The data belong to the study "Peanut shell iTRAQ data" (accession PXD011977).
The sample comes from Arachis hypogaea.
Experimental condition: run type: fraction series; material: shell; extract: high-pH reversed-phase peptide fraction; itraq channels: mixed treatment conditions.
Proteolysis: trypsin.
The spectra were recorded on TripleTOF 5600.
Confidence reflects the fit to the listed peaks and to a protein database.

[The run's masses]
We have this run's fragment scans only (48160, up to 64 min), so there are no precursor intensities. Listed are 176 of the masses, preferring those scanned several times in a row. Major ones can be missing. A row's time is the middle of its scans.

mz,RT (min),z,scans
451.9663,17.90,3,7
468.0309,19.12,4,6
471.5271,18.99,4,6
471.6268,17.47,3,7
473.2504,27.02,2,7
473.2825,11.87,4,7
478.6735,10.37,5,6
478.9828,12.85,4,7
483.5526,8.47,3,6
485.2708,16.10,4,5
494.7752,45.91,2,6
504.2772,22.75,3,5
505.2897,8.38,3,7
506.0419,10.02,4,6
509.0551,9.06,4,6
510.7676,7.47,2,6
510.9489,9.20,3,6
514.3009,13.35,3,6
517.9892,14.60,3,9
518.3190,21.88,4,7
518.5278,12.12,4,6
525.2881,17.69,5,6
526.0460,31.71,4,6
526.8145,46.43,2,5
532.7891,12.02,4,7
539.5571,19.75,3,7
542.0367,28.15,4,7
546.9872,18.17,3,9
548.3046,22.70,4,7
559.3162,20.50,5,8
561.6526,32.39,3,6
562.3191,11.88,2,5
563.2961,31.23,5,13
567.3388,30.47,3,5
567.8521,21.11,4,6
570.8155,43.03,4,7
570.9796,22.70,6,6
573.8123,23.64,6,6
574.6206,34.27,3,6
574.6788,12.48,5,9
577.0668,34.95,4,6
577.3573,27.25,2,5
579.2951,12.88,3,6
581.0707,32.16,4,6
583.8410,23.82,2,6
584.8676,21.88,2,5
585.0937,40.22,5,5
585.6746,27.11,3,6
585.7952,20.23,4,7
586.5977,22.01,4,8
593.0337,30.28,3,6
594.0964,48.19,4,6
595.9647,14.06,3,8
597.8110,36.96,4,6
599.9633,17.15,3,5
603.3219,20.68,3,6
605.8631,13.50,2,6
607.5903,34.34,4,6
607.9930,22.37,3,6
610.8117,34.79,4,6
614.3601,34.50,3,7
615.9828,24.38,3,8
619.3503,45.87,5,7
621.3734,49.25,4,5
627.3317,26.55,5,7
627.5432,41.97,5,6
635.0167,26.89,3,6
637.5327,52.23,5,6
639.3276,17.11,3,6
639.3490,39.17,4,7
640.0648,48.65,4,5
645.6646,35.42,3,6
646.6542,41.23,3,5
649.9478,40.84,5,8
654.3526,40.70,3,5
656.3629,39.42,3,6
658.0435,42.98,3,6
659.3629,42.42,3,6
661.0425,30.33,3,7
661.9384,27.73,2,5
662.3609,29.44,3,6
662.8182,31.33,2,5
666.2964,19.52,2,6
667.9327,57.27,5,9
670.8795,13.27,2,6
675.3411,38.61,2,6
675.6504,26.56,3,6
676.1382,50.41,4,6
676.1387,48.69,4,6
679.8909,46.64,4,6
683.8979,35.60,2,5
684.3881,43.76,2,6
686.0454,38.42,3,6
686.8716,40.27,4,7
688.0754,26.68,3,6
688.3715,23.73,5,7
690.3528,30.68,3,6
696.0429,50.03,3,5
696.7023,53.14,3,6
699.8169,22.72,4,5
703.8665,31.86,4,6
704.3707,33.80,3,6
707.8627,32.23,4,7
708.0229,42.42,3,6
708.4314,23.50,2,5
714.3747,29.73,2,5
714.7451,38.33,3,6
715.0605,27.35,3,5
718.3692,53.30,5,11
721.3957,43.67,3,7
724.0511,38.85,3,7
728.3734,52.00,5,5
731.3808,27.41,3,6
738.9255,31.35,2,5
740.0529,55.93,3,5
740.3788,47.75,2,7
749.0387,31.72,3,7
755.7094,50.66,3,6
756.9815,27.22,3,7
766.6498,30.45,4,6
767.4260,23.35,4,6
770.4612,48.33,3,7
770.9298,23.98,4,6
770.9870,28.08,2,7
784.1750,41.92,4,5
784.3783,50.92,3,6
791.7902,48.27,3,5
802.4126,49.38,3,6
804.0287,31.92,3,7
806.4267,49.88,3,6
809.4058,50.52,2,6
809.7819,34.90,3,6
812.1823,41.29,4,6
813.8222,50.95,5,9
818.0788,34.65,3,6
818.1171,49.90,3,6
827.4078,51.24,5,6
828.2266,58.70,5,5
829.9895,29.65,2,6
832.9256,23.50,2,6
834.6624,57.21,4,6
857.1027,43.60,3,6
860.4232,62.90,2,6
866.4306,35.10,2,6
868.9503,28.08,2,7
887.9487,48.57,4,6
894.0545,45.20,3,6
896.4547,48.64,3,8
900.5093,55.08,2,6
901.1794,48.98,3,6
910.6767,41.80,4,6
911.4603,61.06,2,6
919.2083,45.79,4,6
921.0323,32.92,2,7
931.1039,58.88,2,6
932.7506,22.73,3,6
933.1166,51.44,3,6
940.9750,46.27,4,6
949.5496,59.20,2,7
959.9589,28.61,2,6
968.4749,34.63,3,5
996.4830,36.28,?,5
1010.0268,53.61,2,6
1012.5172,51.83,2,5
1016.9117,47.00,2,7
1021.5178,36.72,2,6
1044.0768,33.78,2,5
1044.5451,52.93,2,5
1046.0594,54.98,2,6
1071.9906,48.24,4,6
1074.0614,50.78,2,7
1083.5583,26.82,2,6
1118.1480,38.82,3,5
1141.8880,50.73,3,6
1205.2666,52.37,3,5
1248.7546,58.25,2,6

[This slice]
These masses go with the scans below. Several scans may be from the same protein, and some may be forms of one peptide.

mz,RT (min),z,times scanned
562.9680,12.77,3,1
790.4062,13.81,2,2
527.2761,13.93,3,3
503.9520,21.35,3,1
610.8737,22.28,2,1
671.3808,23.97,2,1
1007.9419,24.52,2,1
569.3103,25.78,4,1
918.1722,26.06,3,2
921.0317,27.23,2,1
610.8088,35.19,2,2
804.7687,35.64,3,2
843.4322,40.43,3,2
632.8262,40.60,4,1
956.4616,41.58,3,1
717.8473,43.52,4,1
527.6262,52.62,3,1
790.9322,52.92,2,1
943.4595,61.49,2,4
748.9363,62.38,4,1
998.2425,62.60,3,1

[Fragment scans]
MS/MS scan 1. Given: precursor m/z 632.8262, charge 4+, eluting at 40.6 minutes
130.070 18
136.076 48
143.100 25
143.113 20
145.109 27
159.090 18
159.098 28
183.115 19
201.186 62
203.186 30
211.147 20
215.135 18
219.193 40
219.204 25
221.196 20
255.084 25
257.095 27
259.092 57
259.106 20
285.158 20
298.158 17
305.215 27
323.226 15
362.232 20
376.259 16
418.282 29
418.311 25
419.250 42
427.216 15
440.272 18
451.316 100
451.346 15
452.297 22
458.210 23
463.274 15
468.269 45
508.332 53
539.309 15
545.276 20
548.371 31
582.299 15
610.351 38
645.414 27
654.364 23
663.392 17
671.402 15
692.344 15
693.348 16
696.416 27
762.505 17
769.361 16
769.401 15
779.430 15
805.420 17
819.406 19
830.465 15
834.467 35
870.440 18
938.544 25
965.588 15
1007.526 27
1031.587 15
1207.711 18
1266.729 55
Plausible peptides:
- [iTRAQ8plex]-YWDTETGQVISTFSTGK[iTRAQ8plex] 90%
Fragment assignments: immonium Y at 136.08 | immonium W at 159.09 | y1 at 451.32 | b1 at 468.27 | y2 at 508.33 | b2 at 654.36 | y4 at 696.42 | b4 at 870.44 | y7 at 1031.59

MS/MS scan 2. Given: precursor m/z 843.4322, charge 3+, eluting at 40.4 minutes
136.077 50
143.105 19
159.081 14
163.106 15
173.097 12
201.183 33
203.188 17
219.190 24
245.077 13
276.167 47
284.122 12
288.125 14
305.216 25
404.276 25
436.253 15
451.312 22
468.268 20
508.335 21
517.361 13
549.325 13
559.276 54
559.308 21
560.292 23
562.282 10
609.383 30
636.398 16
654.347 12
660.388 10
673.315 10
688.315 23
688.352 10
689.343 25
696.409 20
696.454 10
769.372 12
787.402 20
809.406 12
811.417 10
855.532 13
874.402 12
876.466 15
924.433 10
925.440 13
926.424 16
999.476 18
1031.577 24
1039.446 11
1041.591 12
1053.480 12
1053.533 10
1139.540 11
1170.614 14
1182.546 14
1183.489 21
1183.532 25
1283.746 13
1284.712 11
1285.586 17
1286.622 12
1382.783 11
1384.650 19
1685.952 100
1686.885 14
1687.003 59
The same neutral mass as scan 1, in a different charge state and at about the same time. Recurring here: that scan's b1, y1, y2 and y4.
Plausible peptides:
- [iTRAQ8plex]-YWDTETGQVISTFSTGK[iTRAQ8plex] 99%
Fragment assignments: y1 at 451.31 | b1 at 468.27 | y2 at 508.34 | y3 at 609.38 | b2 at 654.35 | y4 at 696.41 | b3 at 769.37 | b8 at 1285.59 | b9 at 1384.65
Probable co-eluting peptide: [iTRAQ8plex]-MLEMDEEYQGNVEATGEDFSVEPADTR [z=4] - y5 at 559.28 | y6 at 688.32 | b4 at 809.41 | b5 at 924.43 | b6 at 1053.48

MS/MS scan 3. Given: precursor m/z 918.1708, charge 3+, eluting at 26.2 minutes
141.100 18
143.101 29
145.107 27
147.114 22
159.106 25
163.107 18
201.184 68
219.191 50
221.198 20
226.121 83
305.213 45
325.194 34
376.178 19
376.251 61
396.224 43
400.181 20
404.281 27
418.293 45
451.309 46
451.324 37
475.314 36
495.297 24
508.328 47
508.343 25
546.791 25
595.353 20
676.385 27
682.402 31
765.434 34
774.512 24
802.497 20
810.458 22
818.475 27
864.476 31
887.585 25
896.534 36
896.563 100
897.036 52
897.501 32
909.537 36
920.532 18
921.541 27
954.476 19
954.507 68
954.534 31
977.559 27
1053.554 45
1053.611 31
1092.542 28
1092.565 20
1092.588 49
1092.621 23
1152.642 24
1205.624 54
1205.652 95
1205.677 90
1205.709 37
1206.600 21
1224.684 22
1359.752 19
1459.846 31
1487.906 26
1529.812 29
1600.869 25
Plausible peptides:
- [iTRAQ8plex]-VGSQSTIDLPQVAVVGSQSSGK[iTRAQ8plex] 99%
Fragment assignments: intact tag at 305.21 | int. PQVA at 396.22 | b1 at 404.28 | y1 at 451.32 | int. PQVAV at 495.30 | y2 at 508.34 | b4 at 676.39 | y4 at 682.40 | y13-H2O^2+ at 765.43 | y5 at 810.46 | b6 at 864.48 | y6 at 897.50 | y7 at 954.51 | b7 at 977.56 | b8 at 1092.59 | y9 at 1152.64 | b9 at 1205.68 | b13 at 1600.87

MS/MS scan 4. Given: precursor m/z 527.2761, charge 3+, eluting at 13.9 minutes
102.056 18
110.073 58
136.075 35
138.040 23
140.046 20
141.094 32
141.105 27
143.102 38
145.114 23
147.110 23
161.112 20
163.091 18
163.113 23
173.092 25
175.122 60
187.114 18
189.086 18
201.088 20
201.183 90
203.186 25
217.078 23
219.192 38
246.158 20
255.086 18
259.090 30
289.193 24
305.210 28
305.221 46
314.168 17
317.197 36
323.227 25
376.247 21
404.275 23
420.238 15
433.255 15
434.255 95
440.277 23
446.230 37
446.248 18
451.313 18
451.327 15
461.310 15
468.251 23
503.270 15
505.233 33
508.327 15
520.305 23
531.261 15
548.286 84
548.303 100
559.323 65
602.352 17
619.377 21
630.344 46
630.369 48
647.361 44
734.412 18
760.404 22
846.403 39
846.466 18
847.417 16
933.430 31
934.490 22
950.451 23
Plausible peptides:
- [iTRAQ8plex]-ENVSSEALEAAR 99%
Fragment assignments: immonium E at 102.06 | y1 at 175.12 | y2 at 246.16 | y3 at 317.20 | b1 at 434.26 | y4 at 446.23 | a2 at 520.31 | b2 at 548.30 | y5 at 559.32 | a3 at 619.38 | b3-NH3 at 630.34 | y6 at 630.37 | b3 at 647.36 | b4 at 734.41 | b6-NH3 at 933.43

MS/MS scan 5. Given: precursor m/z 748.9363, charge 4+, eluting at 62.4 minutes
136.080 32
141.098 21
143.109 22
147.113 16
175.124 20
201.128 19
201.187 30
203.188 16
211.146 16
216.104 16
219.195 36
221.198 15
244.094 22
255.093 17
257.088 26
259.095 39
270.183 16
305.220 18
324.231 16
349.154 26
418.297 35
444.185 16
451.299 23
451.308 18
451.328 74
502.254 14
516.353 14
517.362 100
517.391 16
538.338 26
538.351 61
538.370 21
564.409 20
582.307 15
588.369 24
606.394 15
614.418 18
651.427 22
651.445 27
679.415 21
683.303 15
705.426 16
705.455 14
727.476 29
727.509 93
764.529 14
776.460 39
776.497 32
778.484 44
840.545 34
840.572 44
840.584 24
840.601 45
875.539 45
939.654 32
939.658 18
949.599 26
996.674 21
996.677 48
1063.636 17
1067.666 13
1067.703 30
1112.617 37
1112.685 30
Plausible peptides:
- [iTRAQ8plex]-IVPILVGALSAENEAVYGQLLSK[iTRAQ8plex] 99%
Fragment assignments: int. LVG at 270.18 | int. PIL at 324.23 | b1 at 418.30 | b2 at 517.36 | y2 at 538.35 | b3 at 614.42 | y3 at 651.43 | b4 at 727.51 | b5 at 840.58 | b6 at 939.65 | y6 at 949.60 | b7 at 996.68 | b8 at 1067.70

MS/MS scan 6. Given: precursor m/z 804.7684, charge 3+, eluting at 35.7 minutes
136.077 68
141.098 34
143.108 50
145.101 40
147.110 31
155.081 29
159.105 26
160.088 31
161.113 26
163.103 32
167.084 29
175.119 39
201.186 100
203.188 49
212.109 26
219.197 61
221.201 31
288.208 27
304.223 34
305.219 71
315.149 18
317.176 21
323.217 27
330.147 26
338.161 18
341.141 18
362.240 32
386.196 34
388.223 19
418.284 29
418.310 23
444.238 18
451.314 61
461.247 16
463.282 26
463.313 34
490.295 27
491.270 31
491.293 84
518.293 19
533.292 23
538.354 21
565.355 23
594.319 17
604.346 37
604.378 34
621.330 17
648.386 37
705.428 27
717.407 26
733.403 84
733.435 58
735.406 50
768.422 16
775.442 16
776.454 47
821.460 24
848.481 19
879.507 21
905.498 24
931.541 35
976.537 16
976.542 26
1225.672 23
Plausible peptides:
- [iTRAQ8plex]-ITESITFEPNPGAWNK[iTRAQ8plex] 90%
Fragment assignments: y1 at 451.31 | y2 at 565.36 | y8^2+ at 594.32 | b3 at 648.39 | b4-H2O at 717.41 | b4 at 735.41 | b5 at 848.48 | y5 at 879.51 | b6-H2O at 931.54 | y6 at 976.54 | b8 at 1225.67

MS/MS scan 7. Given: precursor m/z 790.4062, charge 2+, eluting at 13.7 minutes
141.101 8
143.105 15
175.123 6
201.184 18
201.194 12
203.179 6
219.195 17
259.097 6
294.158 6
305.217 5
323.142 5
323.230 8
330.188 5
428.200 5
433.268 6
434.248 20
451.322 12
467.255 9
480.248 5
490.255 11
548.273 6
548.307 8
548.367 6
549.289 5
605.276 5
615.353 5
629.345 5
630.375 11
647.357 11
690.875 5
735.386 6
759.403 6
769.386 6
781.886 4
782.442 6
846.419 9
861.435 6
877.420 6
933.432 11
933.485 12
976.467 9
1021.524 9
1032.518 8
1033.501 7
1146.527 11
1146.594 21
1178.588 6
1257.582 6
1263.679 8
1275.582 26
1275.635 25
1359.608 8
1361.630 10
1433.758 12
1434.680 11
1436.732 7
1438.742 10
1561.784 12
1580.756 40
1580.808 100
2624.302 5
Same neutral mass as scan 4, in a different charge state and at about the same time. Recurring here: scan 4's b1, b2 and b3.
Plausible peptides:
- [iTRAQ8plex]-ENVSSEALEAAR 99%
Fragment assignments: b1 at 434.25 | b2 at 548.31 | b3-H2O at 629.35 | b3 at 647.36 | y7 at 759.40 | y8 at 846.42 | b6-NH3 at 933.43 | b7 at 1021.52 | y10 at 1032.52 | y11 at 1146.59

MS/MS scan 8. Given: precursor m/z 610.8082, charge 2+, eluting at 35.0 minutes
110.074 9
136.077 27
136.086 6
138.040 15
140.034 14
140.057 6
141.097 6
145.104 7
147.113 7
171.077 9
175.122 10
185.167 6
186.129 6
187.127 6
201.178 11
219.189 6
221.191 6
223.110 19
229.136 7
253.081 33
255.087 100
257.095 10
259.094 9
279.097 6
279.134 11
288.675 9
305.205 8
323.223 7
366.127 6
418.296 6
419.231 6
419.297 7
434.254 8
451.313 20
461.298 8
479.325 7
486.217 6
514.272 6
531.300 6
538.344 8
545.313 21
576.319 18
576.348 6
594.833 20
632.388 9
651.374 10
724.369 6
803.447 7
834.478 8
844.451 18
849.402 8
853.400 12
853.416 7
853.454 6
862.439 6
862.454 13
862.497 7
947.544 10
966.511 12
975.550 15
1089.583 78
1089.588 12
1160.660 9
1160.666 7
Plausible peptides: unknown

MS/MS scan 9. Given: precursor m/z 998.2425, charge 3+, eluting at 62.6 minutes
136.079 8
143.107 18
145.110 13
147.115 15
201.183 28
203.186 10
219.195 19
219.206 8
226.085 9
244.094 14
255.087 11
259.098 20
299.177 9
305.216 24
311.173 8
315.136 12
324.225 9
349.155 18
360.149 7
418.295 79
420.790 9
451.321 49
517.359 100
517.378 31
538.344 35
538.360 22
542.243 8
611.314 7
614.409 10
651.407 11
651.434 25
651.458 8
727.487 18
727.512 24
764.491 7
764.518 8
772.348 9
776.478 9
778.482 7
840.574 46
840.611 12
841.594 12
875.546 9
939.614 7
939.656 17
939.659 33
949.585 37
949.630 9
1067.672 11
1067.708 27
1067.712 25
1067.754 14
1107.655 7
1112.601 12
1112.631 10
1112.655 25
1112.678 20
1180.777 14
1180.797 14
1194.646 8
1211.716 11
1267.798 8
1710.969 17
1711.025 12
Same neutral mass as scan 5, in a different charge state and at about the same time. The peaks in common include scan 5's b3, b4, b5, b6, b8, y2, y3 and y6.
Plausible peptides:
- [iTRAQ8plex]-IVPILVGALSAENEAVYGQLLSK[iTRAQ8plex] 99%
Fragment assignments: int. PIL at 324.23 | b1 at 418.30 | y1 at 451.32 | b2 at 517.36 | y2 at 538.34 | b3 at 614.41 | y3 at 651.43 | b4 at 727.51 | y4 at 764.52 | b5 at 840.57 | y5-NH3 at 875.55 | b6 at 939.66 | y6 at 949.59 | b8 at 1067.71 | y7 at 1112.66 | b9 at 1180.80 | y8 at 1211.72 | b10 at 1267.80 | b14 at 1710.97

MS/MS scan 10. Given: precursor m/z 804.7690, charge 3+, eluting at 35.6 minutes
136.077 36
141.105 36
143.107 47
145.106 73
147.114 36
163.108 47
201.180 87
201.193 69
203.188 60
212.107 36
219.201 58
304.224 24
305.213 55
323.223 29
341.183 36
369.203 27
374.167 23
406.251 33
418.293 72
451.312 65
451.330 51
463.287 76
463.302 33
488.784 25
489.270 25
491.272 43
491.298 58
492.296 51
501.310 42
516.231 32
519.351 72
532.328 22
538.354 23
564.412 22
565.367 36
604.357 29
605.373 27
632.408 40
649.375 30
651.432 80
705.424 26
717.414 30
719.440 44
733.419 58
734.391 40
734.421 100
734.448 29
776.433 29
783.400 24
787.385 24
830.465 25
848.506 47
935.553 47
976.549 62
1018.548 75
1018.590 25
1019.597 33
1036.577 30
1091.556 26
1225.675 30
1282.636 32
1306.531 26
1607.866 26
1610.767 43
The same precursor as scan 6 and at about the same time. Recurring here: scan 6's b8, y1, y2 and y6.
Plausible peptides:
- [iTRAQ8plex]-ITESITFEPNPGAWNK[iTRAQ8plex] 90%
Fragment assignments: intact tag at 305.21 | b1 at 418.29 | y1 at 451.31 | y6^2+ at 488.78 | b2 at 519.35 | y2 at 565.37 | b4-H2O at 717.41 | y3-NH3 at 734.42 | y12-H2O^2+ at 830.47 | b5 at 848.51 | y6 at 976.55 | b8 at 1225.68

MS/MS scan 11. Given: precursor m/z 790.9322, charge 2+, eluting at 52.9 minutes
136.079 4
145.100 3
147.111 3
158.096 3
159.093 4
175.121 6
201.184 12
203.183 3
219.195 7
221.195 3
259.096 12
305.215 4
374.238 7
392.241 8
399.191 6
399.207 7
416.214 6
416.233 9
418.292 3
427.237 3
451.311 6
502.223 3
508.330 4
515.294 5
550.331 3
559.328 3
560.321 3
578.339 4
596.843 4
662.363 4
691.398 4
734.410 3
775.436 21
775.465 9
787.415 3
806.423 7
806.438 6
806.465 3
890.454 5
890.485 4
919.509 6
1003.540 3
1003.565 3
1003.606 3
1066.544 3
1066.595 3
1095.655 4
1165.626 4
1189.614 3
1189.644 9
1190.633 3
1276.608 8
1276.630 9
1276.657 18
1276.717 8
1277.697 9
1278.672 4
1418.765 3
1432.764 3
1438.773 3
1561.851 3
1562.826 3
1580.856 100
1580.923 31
Plausible peptides:
- [iTRAQ8plex]-SWLDLFVPGSR 95%
Fragment assignments: immonium W at 159.09 | y1 at 175.12 | intact tag at 305.22 | b1 at 392.24 | y4-NH3 at 399.19 | y4 at 416.23 | y5 at 515.29 | a2 at 550.33 | b2-H2O at 560.32 | y6 at 662.36 | b3 at 691.40 | y7 at 775.44 | b4 at 806.44 | y8 at 890.49 | b5 at 919.51 | y9 at 1003.57 | b6 at 1066.60 | y10 at 1189.64

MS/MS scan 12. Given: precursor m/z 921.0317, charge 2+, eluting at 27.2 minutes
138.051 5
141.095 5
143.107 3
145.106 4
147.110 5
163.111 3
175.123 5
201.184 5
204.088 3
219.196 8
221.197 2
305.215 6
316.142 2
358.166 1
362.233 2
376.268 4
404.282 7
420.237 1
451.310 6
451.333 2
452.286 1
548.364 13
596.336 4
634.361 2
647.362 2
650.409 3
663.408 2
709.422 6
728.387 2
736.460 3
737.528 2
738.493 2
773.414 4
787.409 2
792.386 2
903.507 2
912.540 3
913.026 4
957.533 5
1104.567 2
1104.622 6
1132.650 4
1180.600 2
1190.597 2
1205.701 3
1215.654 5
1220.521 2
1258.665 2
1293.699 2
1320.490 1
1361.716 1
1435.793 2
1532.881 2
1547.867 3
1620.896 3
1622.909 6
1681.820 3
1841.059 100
Plausible peptides:
- [iTRAQ8plex]-GFSLPDTTGLPK[iTRAQ8plex] 90%
Fragment assignments: intact tag at 305.22 | b1 at 362.23 | y1 at 451.31 | y2 at 548.36 | b3 at 596.34 | b4 at 709.42 | y8 at 1132.65 | b9 at 1180.60 | b10 at 1293.70 | precursor at 1841.06

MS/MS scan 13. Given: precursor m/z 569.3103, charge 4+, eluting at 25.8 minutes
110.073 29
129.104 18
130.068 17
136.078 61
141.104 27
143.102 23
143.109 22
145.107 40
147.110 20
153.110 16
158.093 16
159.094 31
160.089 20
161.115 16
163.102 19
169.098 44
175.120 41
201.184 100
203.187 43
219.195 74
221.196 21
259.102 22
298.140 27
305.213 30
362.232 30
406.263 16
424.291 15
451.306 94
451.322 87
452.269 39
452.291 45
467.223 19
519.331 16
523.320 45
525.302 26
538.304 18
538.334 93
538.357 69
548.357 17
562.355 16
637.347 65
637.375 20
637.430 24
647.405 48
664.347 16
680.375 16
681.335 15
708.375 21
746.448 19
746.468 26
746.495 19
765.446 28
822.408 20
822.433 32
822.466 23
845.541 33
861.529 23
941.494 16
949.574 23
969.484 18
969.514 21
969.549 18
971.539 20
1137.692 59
Plausible peptides:
- [iTRAQ8plex]-FANAGGFIGNSPAEVSK[iTRAQ8plex] 90%
Fragment assignments: intact tag at 305.21 | a1 at 424.29 | y1 at 451.32 | b1 at 452.29 | b2 at 523.32 | y2 at 538.36 | b3 at 637.38 | y3 at 637.43 | b6 at 822.43 | b7 at 969.51

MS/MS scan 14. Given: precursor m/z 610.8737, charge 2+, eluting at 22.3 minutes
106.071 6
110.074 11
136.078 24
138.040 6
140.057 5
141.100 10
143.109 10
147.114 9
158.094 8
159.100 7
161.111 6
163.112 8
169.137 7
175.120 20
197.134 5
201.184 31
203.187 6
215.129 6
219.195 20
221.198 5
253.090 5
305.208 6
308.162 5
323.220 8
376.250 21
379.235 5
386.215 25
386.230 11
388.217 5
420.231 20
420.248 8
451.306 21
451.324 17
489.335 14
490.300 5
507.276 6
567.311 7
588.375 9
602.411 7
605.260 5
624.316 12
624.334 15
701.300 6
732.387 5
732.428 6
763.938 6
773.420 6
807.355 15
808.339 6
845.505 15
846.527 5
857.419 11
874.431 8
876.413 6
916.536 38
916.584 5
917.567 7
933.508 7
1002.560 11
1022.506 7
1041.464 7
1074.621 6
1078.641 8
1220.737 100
Plausible peptides:
- [iTRAQ8plex]-AILETTLR 90%
Fragment assignments: y1-NH3 at 158.09 | y1 at 175.12 | b1 at 376.25 | b2 at 489.34 | y4 at 490.30 | b3 at 602.41 | y6 at 732.43 | y7 at 845.51

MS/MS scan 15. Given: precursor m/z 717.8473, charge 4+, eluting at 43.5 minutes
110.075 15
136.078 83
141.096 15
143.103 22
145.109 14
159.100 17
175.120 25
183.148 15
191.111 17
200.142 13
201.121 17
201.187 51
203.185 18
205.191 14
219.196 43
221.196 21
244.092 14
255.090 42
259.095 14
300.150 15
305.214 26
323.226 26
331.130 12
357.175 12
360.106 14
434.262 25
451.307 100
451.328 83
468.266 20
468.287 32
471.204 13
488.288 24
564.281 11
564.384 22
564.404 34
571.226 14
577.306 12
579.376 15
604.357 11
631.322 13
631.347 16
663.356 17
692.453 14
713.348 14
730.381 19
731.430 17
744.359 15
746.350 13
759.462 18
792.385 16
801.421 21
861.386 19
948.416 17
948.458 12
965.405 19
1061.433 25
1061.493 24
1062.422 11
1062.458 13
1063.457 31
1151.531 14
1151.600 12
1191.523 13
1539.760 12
Plausible peptides:
- [iTRAQ8plex]-YYDDSN[Deamidated]QADIDEDVENLIK[iTRAQ8plex] 55%
- [iTRAQ8plex]-YYDDSNQADIDEDVENLIK[iTRAQ8plex] with an M+1 precursor 10%
Fragment assignments (first sequence): immonium Y at 136.08 | intact tag at 305.21 | y2 at 564.40 | b2 at 631.35 | precursor-H2O^4+ at 713.35 | b4 at 861.39 | b5 at 948.42 | b6 at 1063.46 | b7 at 1191.52

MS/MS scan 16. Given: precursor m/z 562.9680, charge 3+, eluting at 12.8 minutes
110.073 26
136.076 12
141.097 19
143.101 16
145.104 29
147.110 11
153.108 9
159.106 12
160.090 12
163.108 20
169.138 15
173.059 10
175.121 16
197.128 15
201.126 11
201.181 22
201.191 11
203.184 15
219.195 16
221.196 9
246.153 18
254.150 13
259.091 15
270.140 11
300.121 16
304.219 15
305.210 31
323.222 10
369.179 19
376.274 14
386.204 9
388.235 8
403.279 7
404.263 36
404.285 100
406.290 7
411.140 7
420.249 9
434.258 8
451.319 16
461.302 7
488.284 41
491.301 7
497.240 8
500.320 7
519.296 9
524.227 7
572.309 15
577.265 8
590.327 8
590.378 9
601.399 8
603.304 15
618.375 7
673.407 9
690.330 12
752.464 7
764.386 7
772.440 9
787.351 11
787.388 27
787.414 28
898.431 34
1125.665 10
Plausible peptides:
- [iTRAQ8plex]-VPVGDQPSDIEAR 99%
Fragment assignments: y1 at 175.12 | y2 at 246.15 | int. PVG at 254.15 | intact tag at 305.21 | b1 at 404.29 | y4 at 488.28 | y5 at 603.30 | y6 at 690.33 | b5 at 772.44 | y7 at 787.39 | y8-NH3 at 898.43

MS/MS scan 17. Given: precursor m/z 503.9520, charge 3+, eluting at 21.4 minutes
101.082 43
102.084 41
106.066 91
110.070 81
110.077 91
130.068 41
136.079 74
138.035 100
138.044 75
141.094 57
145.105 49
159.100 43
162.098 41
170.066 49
Plausible peptides: unknown

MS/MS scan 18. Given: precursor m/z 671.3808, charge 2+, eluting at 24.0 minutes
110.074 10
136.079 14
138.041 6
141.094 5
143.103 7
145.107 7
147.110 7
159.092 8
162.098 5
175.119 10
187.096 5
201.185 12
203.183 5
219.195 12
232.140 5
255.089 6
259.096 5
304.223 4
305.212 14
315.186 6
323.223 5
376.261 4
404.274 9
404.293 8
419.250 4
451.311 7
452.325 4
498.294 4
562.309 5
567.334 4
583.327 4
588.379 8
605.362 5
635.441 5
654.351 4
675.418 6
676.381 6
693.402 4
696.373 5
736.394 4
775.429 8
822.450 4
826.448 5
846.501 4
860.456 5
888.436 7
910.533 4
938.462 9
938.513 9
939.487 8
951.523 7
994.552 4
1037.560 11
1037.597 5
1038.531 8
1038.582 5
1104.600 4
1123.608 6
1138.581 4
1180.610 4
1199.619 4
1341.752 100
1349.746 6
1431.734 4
Plausible peptides:
- [iTRAQ8plex]-VYETLTGVR 90%
Fragment assignments: immonium Y at 136.08 | y1 at 175.12 | intact tag at 305.21 | y6-NH3^2+ at 315.19 | b1 at 404.27 | b2 at 567.33 | b3 at 696.37 | y7 at 775.43 | b5 at 910.53 | y8 at 938.51

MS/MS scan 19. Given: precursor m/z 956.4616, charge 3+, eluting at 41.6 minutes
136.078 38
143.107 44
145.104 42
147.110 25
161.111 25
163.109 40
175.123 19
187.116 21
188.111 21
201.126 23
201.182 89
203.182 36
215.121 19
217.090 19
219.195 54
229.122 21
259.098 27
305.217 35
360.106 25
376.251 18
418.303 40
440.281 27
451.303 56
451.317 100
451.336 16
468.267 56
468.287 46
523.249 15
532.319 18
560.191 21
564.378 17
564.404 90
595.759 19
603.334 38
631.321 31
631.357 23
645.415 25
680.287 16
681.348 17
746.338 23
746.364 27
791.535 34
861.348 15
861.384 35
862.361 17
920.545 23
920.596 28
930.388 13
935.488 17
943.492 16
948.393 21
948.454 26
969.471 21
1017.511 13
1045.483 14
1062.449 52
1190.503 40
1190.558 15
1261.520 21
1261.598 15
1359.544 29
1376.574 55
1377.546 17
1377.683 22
Plausible peptides:
- [iTRAQ8plex]-YYDDSNQADIDEDVENLIK[iTRAQ8plex] 90%
Fragment assignments: immonium Y at 136.08 | a1 at 440.28 | y1 at 451.32 | b1 at 468.27 | y2 at 564.40 | a2 at 603.33 | y9-NH3^2+ at 681.35 | b3 at 746.36 | y4 at 791.54 | b4 at 861.38 | b6 at 1062.45 | b7 at 1190.50 | b9-NH3 at 1359.54 | b9 at 1376.57

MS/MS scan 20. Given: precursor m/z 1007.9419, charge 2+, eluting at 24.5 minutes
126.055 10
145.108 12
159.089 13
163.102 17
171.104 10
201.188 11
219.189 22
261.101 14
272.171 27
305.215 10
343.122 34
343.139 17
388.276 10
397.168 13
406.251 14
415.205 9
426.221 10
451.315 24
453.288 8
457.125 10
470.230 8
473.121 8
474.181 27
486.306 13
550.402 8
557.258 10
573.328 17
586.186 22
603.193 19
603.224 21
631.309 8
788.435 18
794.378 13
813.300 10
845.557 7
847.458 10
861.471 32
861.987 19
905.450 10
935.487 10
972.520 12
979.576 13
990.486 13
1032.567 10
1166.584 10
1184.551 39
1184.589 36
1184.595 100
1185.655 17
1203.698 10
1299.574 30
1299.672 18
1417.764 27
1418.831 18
Plausible peptides:
- [Acetyl]-ADNMEIDPPSDSQSLTPR 90%
Fragment assignments: y2 at 272.17 | b3 at 343.12 | int. DPPS at 397.17 | y4 at 486.31 | y5 at 573.33 | b5-NH3 at 586.19 | y7 at 788.44 | b7-H2O at 813.30 | y9 at 990.49 | y11-H2O at 1166.58 | y11 at 1184.59

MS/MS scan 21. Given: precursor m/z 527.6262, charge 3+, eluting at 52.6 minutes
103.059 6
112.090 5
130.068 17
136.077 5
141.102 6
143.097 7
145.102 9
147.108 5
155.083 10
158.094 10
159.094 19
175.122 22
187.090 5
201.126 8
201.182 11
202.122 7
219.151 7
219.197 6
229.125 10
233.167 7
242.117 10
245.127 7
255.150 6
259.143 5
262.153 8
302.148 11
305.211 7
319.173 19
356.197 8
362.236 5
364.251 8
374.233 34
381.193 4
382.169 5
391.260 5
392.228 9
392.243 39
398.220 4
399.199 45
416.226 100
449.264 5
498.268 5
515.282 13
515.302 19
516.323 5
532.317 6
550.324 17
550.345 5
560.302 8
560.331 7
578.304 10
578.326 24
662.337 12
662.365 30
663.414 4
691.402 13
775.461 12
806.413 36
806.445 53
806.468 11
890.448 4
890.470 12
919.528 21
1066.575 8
Same neutral mass as scan 11, at another charge and at about the same time. Recurring here: scan 11's b4, b5, b6, y1, y4, y5, y6 and y8.
Plausible peptides:
- [iTRAQ8plex]-SWLDLFVPGSR 95%
Fragment assignments: int. PG at 155.08 | y1-NH3 at 158.09 | immonium W at 159.09 | y1 at 175.12 | y2-NH3 at 245.13 | y2 at 262.15 | y3-NH3 at 302.15 | intact tag at 305.21 | y3 at 319.17 | a1 at 364.25 | b1 at 392.24 | y4-H2O at 398.22 | y4-NH3 at 399.20 | y4 at 416.23 | y5-NH3 at 498.27 | y5 at 515.30 | a2 at 550.32 | b2 at 578.33 | y6 at 662.37 | a3 at 663.41 | b3 at 691.40 | y7 at 775.46 | b4 at 806.45 | y8 at 890.47 | b5 at 919.53 | b6 at 1066.58

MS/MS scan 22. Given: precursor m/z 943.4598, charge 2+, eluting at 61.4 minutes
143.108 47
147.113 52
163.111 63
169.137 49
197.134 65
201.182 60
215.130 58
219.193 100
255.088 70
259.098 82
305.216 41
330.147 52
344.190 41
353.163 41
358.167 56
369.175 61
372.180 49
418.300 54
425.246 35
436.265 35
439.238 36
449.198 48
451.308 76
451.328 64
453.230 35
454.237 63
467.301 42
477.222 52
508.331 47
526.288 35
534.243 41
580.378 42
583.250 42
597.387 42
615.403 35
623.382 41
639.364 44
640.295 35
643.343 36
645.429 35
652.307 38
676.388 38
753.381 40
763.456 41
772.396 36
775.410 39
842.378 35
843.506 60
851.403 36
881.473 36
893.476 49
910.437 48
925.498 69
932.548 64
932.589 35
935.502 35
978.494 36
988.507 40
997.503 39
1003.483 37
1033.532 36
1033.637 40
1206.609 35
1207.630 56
Plausible peptides: unidentified

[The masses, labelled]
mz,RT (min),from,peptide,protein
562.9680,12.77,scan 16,[iTRAQ8plex]-VPVGDQPSDIEAR,Dynamin-related protein 3A (A0A444WZ08)
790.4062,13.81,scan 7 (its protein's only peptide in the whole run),[iTRAQ8plex]-ENVSSEALEAAR,Uncharacterized protein (A0A444ZMD9) (rests on one peptide)
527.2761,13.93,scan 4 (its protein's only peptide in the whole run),[iTRAQ8plex]-ENVSSEALEAAR,Uncharacterized protein (A0A444ZMD9) (rests on one peptide)
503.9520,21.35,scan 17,not assigned,-
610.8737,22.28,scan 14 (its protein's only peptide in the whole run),[iTRAQ8plex]-AILETTLR,Ubiquitin fusion degradation protein (A0A444ZU76) (rests on one peptide)
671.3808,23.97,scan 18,[iTRAQ8plex]-VYETLTGVR,Ketose-bisphosphate aldolase class-II family protein (A0A6B9V6H0)
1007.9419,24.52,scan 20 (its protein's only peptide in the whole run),[Acetyl]-ADNMEIDPPSDSQSLTPR,E3 ubiquitin-protein ligase (A0A445DGL9) (rests on one peptide)
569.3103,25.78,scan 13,[iTRAQ8plex]-FANAGGFIGNSPAEVSK[iTRAQ8plex],Ketose-bisphosphate aldolase class-II family protein (A0A6B9V6H0)
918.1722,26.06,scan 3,[iTRAQ8plex]-VGSQSTIDLPQVAVVGSQSSGK[iTRAQ8plex],Dynamin-related protein 3A (A0A444WZ08)
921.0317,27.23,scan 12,[iTRAQ8plex]-GFSLPDTTGLPK[iTRAQ8plex],Dynamin-related protein 3A (A0A444WZ08)
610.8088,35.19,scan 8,not assigned,-
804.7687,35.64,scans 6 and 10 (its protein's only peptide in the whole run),[iTRAQ8plex]-ITESITFEPNPGAWNK[iTRAQ8plex],Serine carboxypeptidase-like (A0A445DGV1) (rests on one peptide)
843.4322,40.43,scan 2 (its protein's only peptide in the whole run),[iTRAQ8plex]-YWDTETGQVISTFSTGK[iTRAQ8plex],Pre-mRNA-processing factor 17 (A0A6B9VCX1) (rests on one peptide)
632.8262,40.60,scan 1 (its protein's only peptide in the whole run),[iTRAQ8plex]-YWDTETGQVISTFSTGK[iTRAQ8plex],Pre-mRNA-processing factor 17 (A0A6B9VCX1) (rests on one peptide)
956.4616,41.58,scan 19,[iTRAQ8plex]-YYDDSNQADIDEDVENLIK[iTRAQ8plex],cytokinin dehydrogenase (A0A445ENX5)
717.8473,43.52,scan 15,[iTRAQ8plex]-YYDDSN[Deamidated]QADIDEDVENLIK[iTRAQ8plex] (uncertain),"cytokinin dehydrogenase (A0A445ENX5), if the peptide is right"
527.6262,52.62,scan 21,[iTRAQ8plex]-SWLDLFVPGSR,cytokinin dehydrogenase (A0A445ENX5)
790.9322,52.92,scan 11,[iTRAQ8plex]-SWLDLFVPGSR,cytokinin dehydrogenase (A0A445ENX5)
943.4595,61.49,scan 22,not assigned,-
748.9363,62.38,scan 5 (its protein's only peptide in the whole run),[iTRAQ8plex]-IVPILVGALSAENEAVYGQLLSK[iTRAQ8plex],Protein MEMO1 (A0A444XX95) (rests on one peptide)
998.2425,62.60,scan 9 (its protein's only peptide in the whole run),[iTRAQ8plex]-IVPILVGALSAENEAVYGQLLSK[iTRAQ8plex],Protein MEMO1 (A0A444XX95) (rests on one peptide)

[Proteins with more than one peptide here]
- Scans 3, 12 and 16: 3 peptides of Dynamin-related protein 3A (Ahy_B10g101201, A0A444WZ08). These scans cover residues 38-59, 165-177 and 825-836 of its 899 residues.
- Scans 11, 19 and 21: 2 peptides of cytokinin dehydrogenase (Ahy_A01g001621, A0A445ENX5). These scans cover residues 335-353 and 394-404 of its 532 residues. Scan 15 may belong here too.
- Scans 13 and 18: 2 peptides of Ketose-bisphosphate aldolase class-II family protein (DS421_19g645800, A0A6B9V6H0). These scans cover residues 363-379 and 610-618 of its 1377 residues.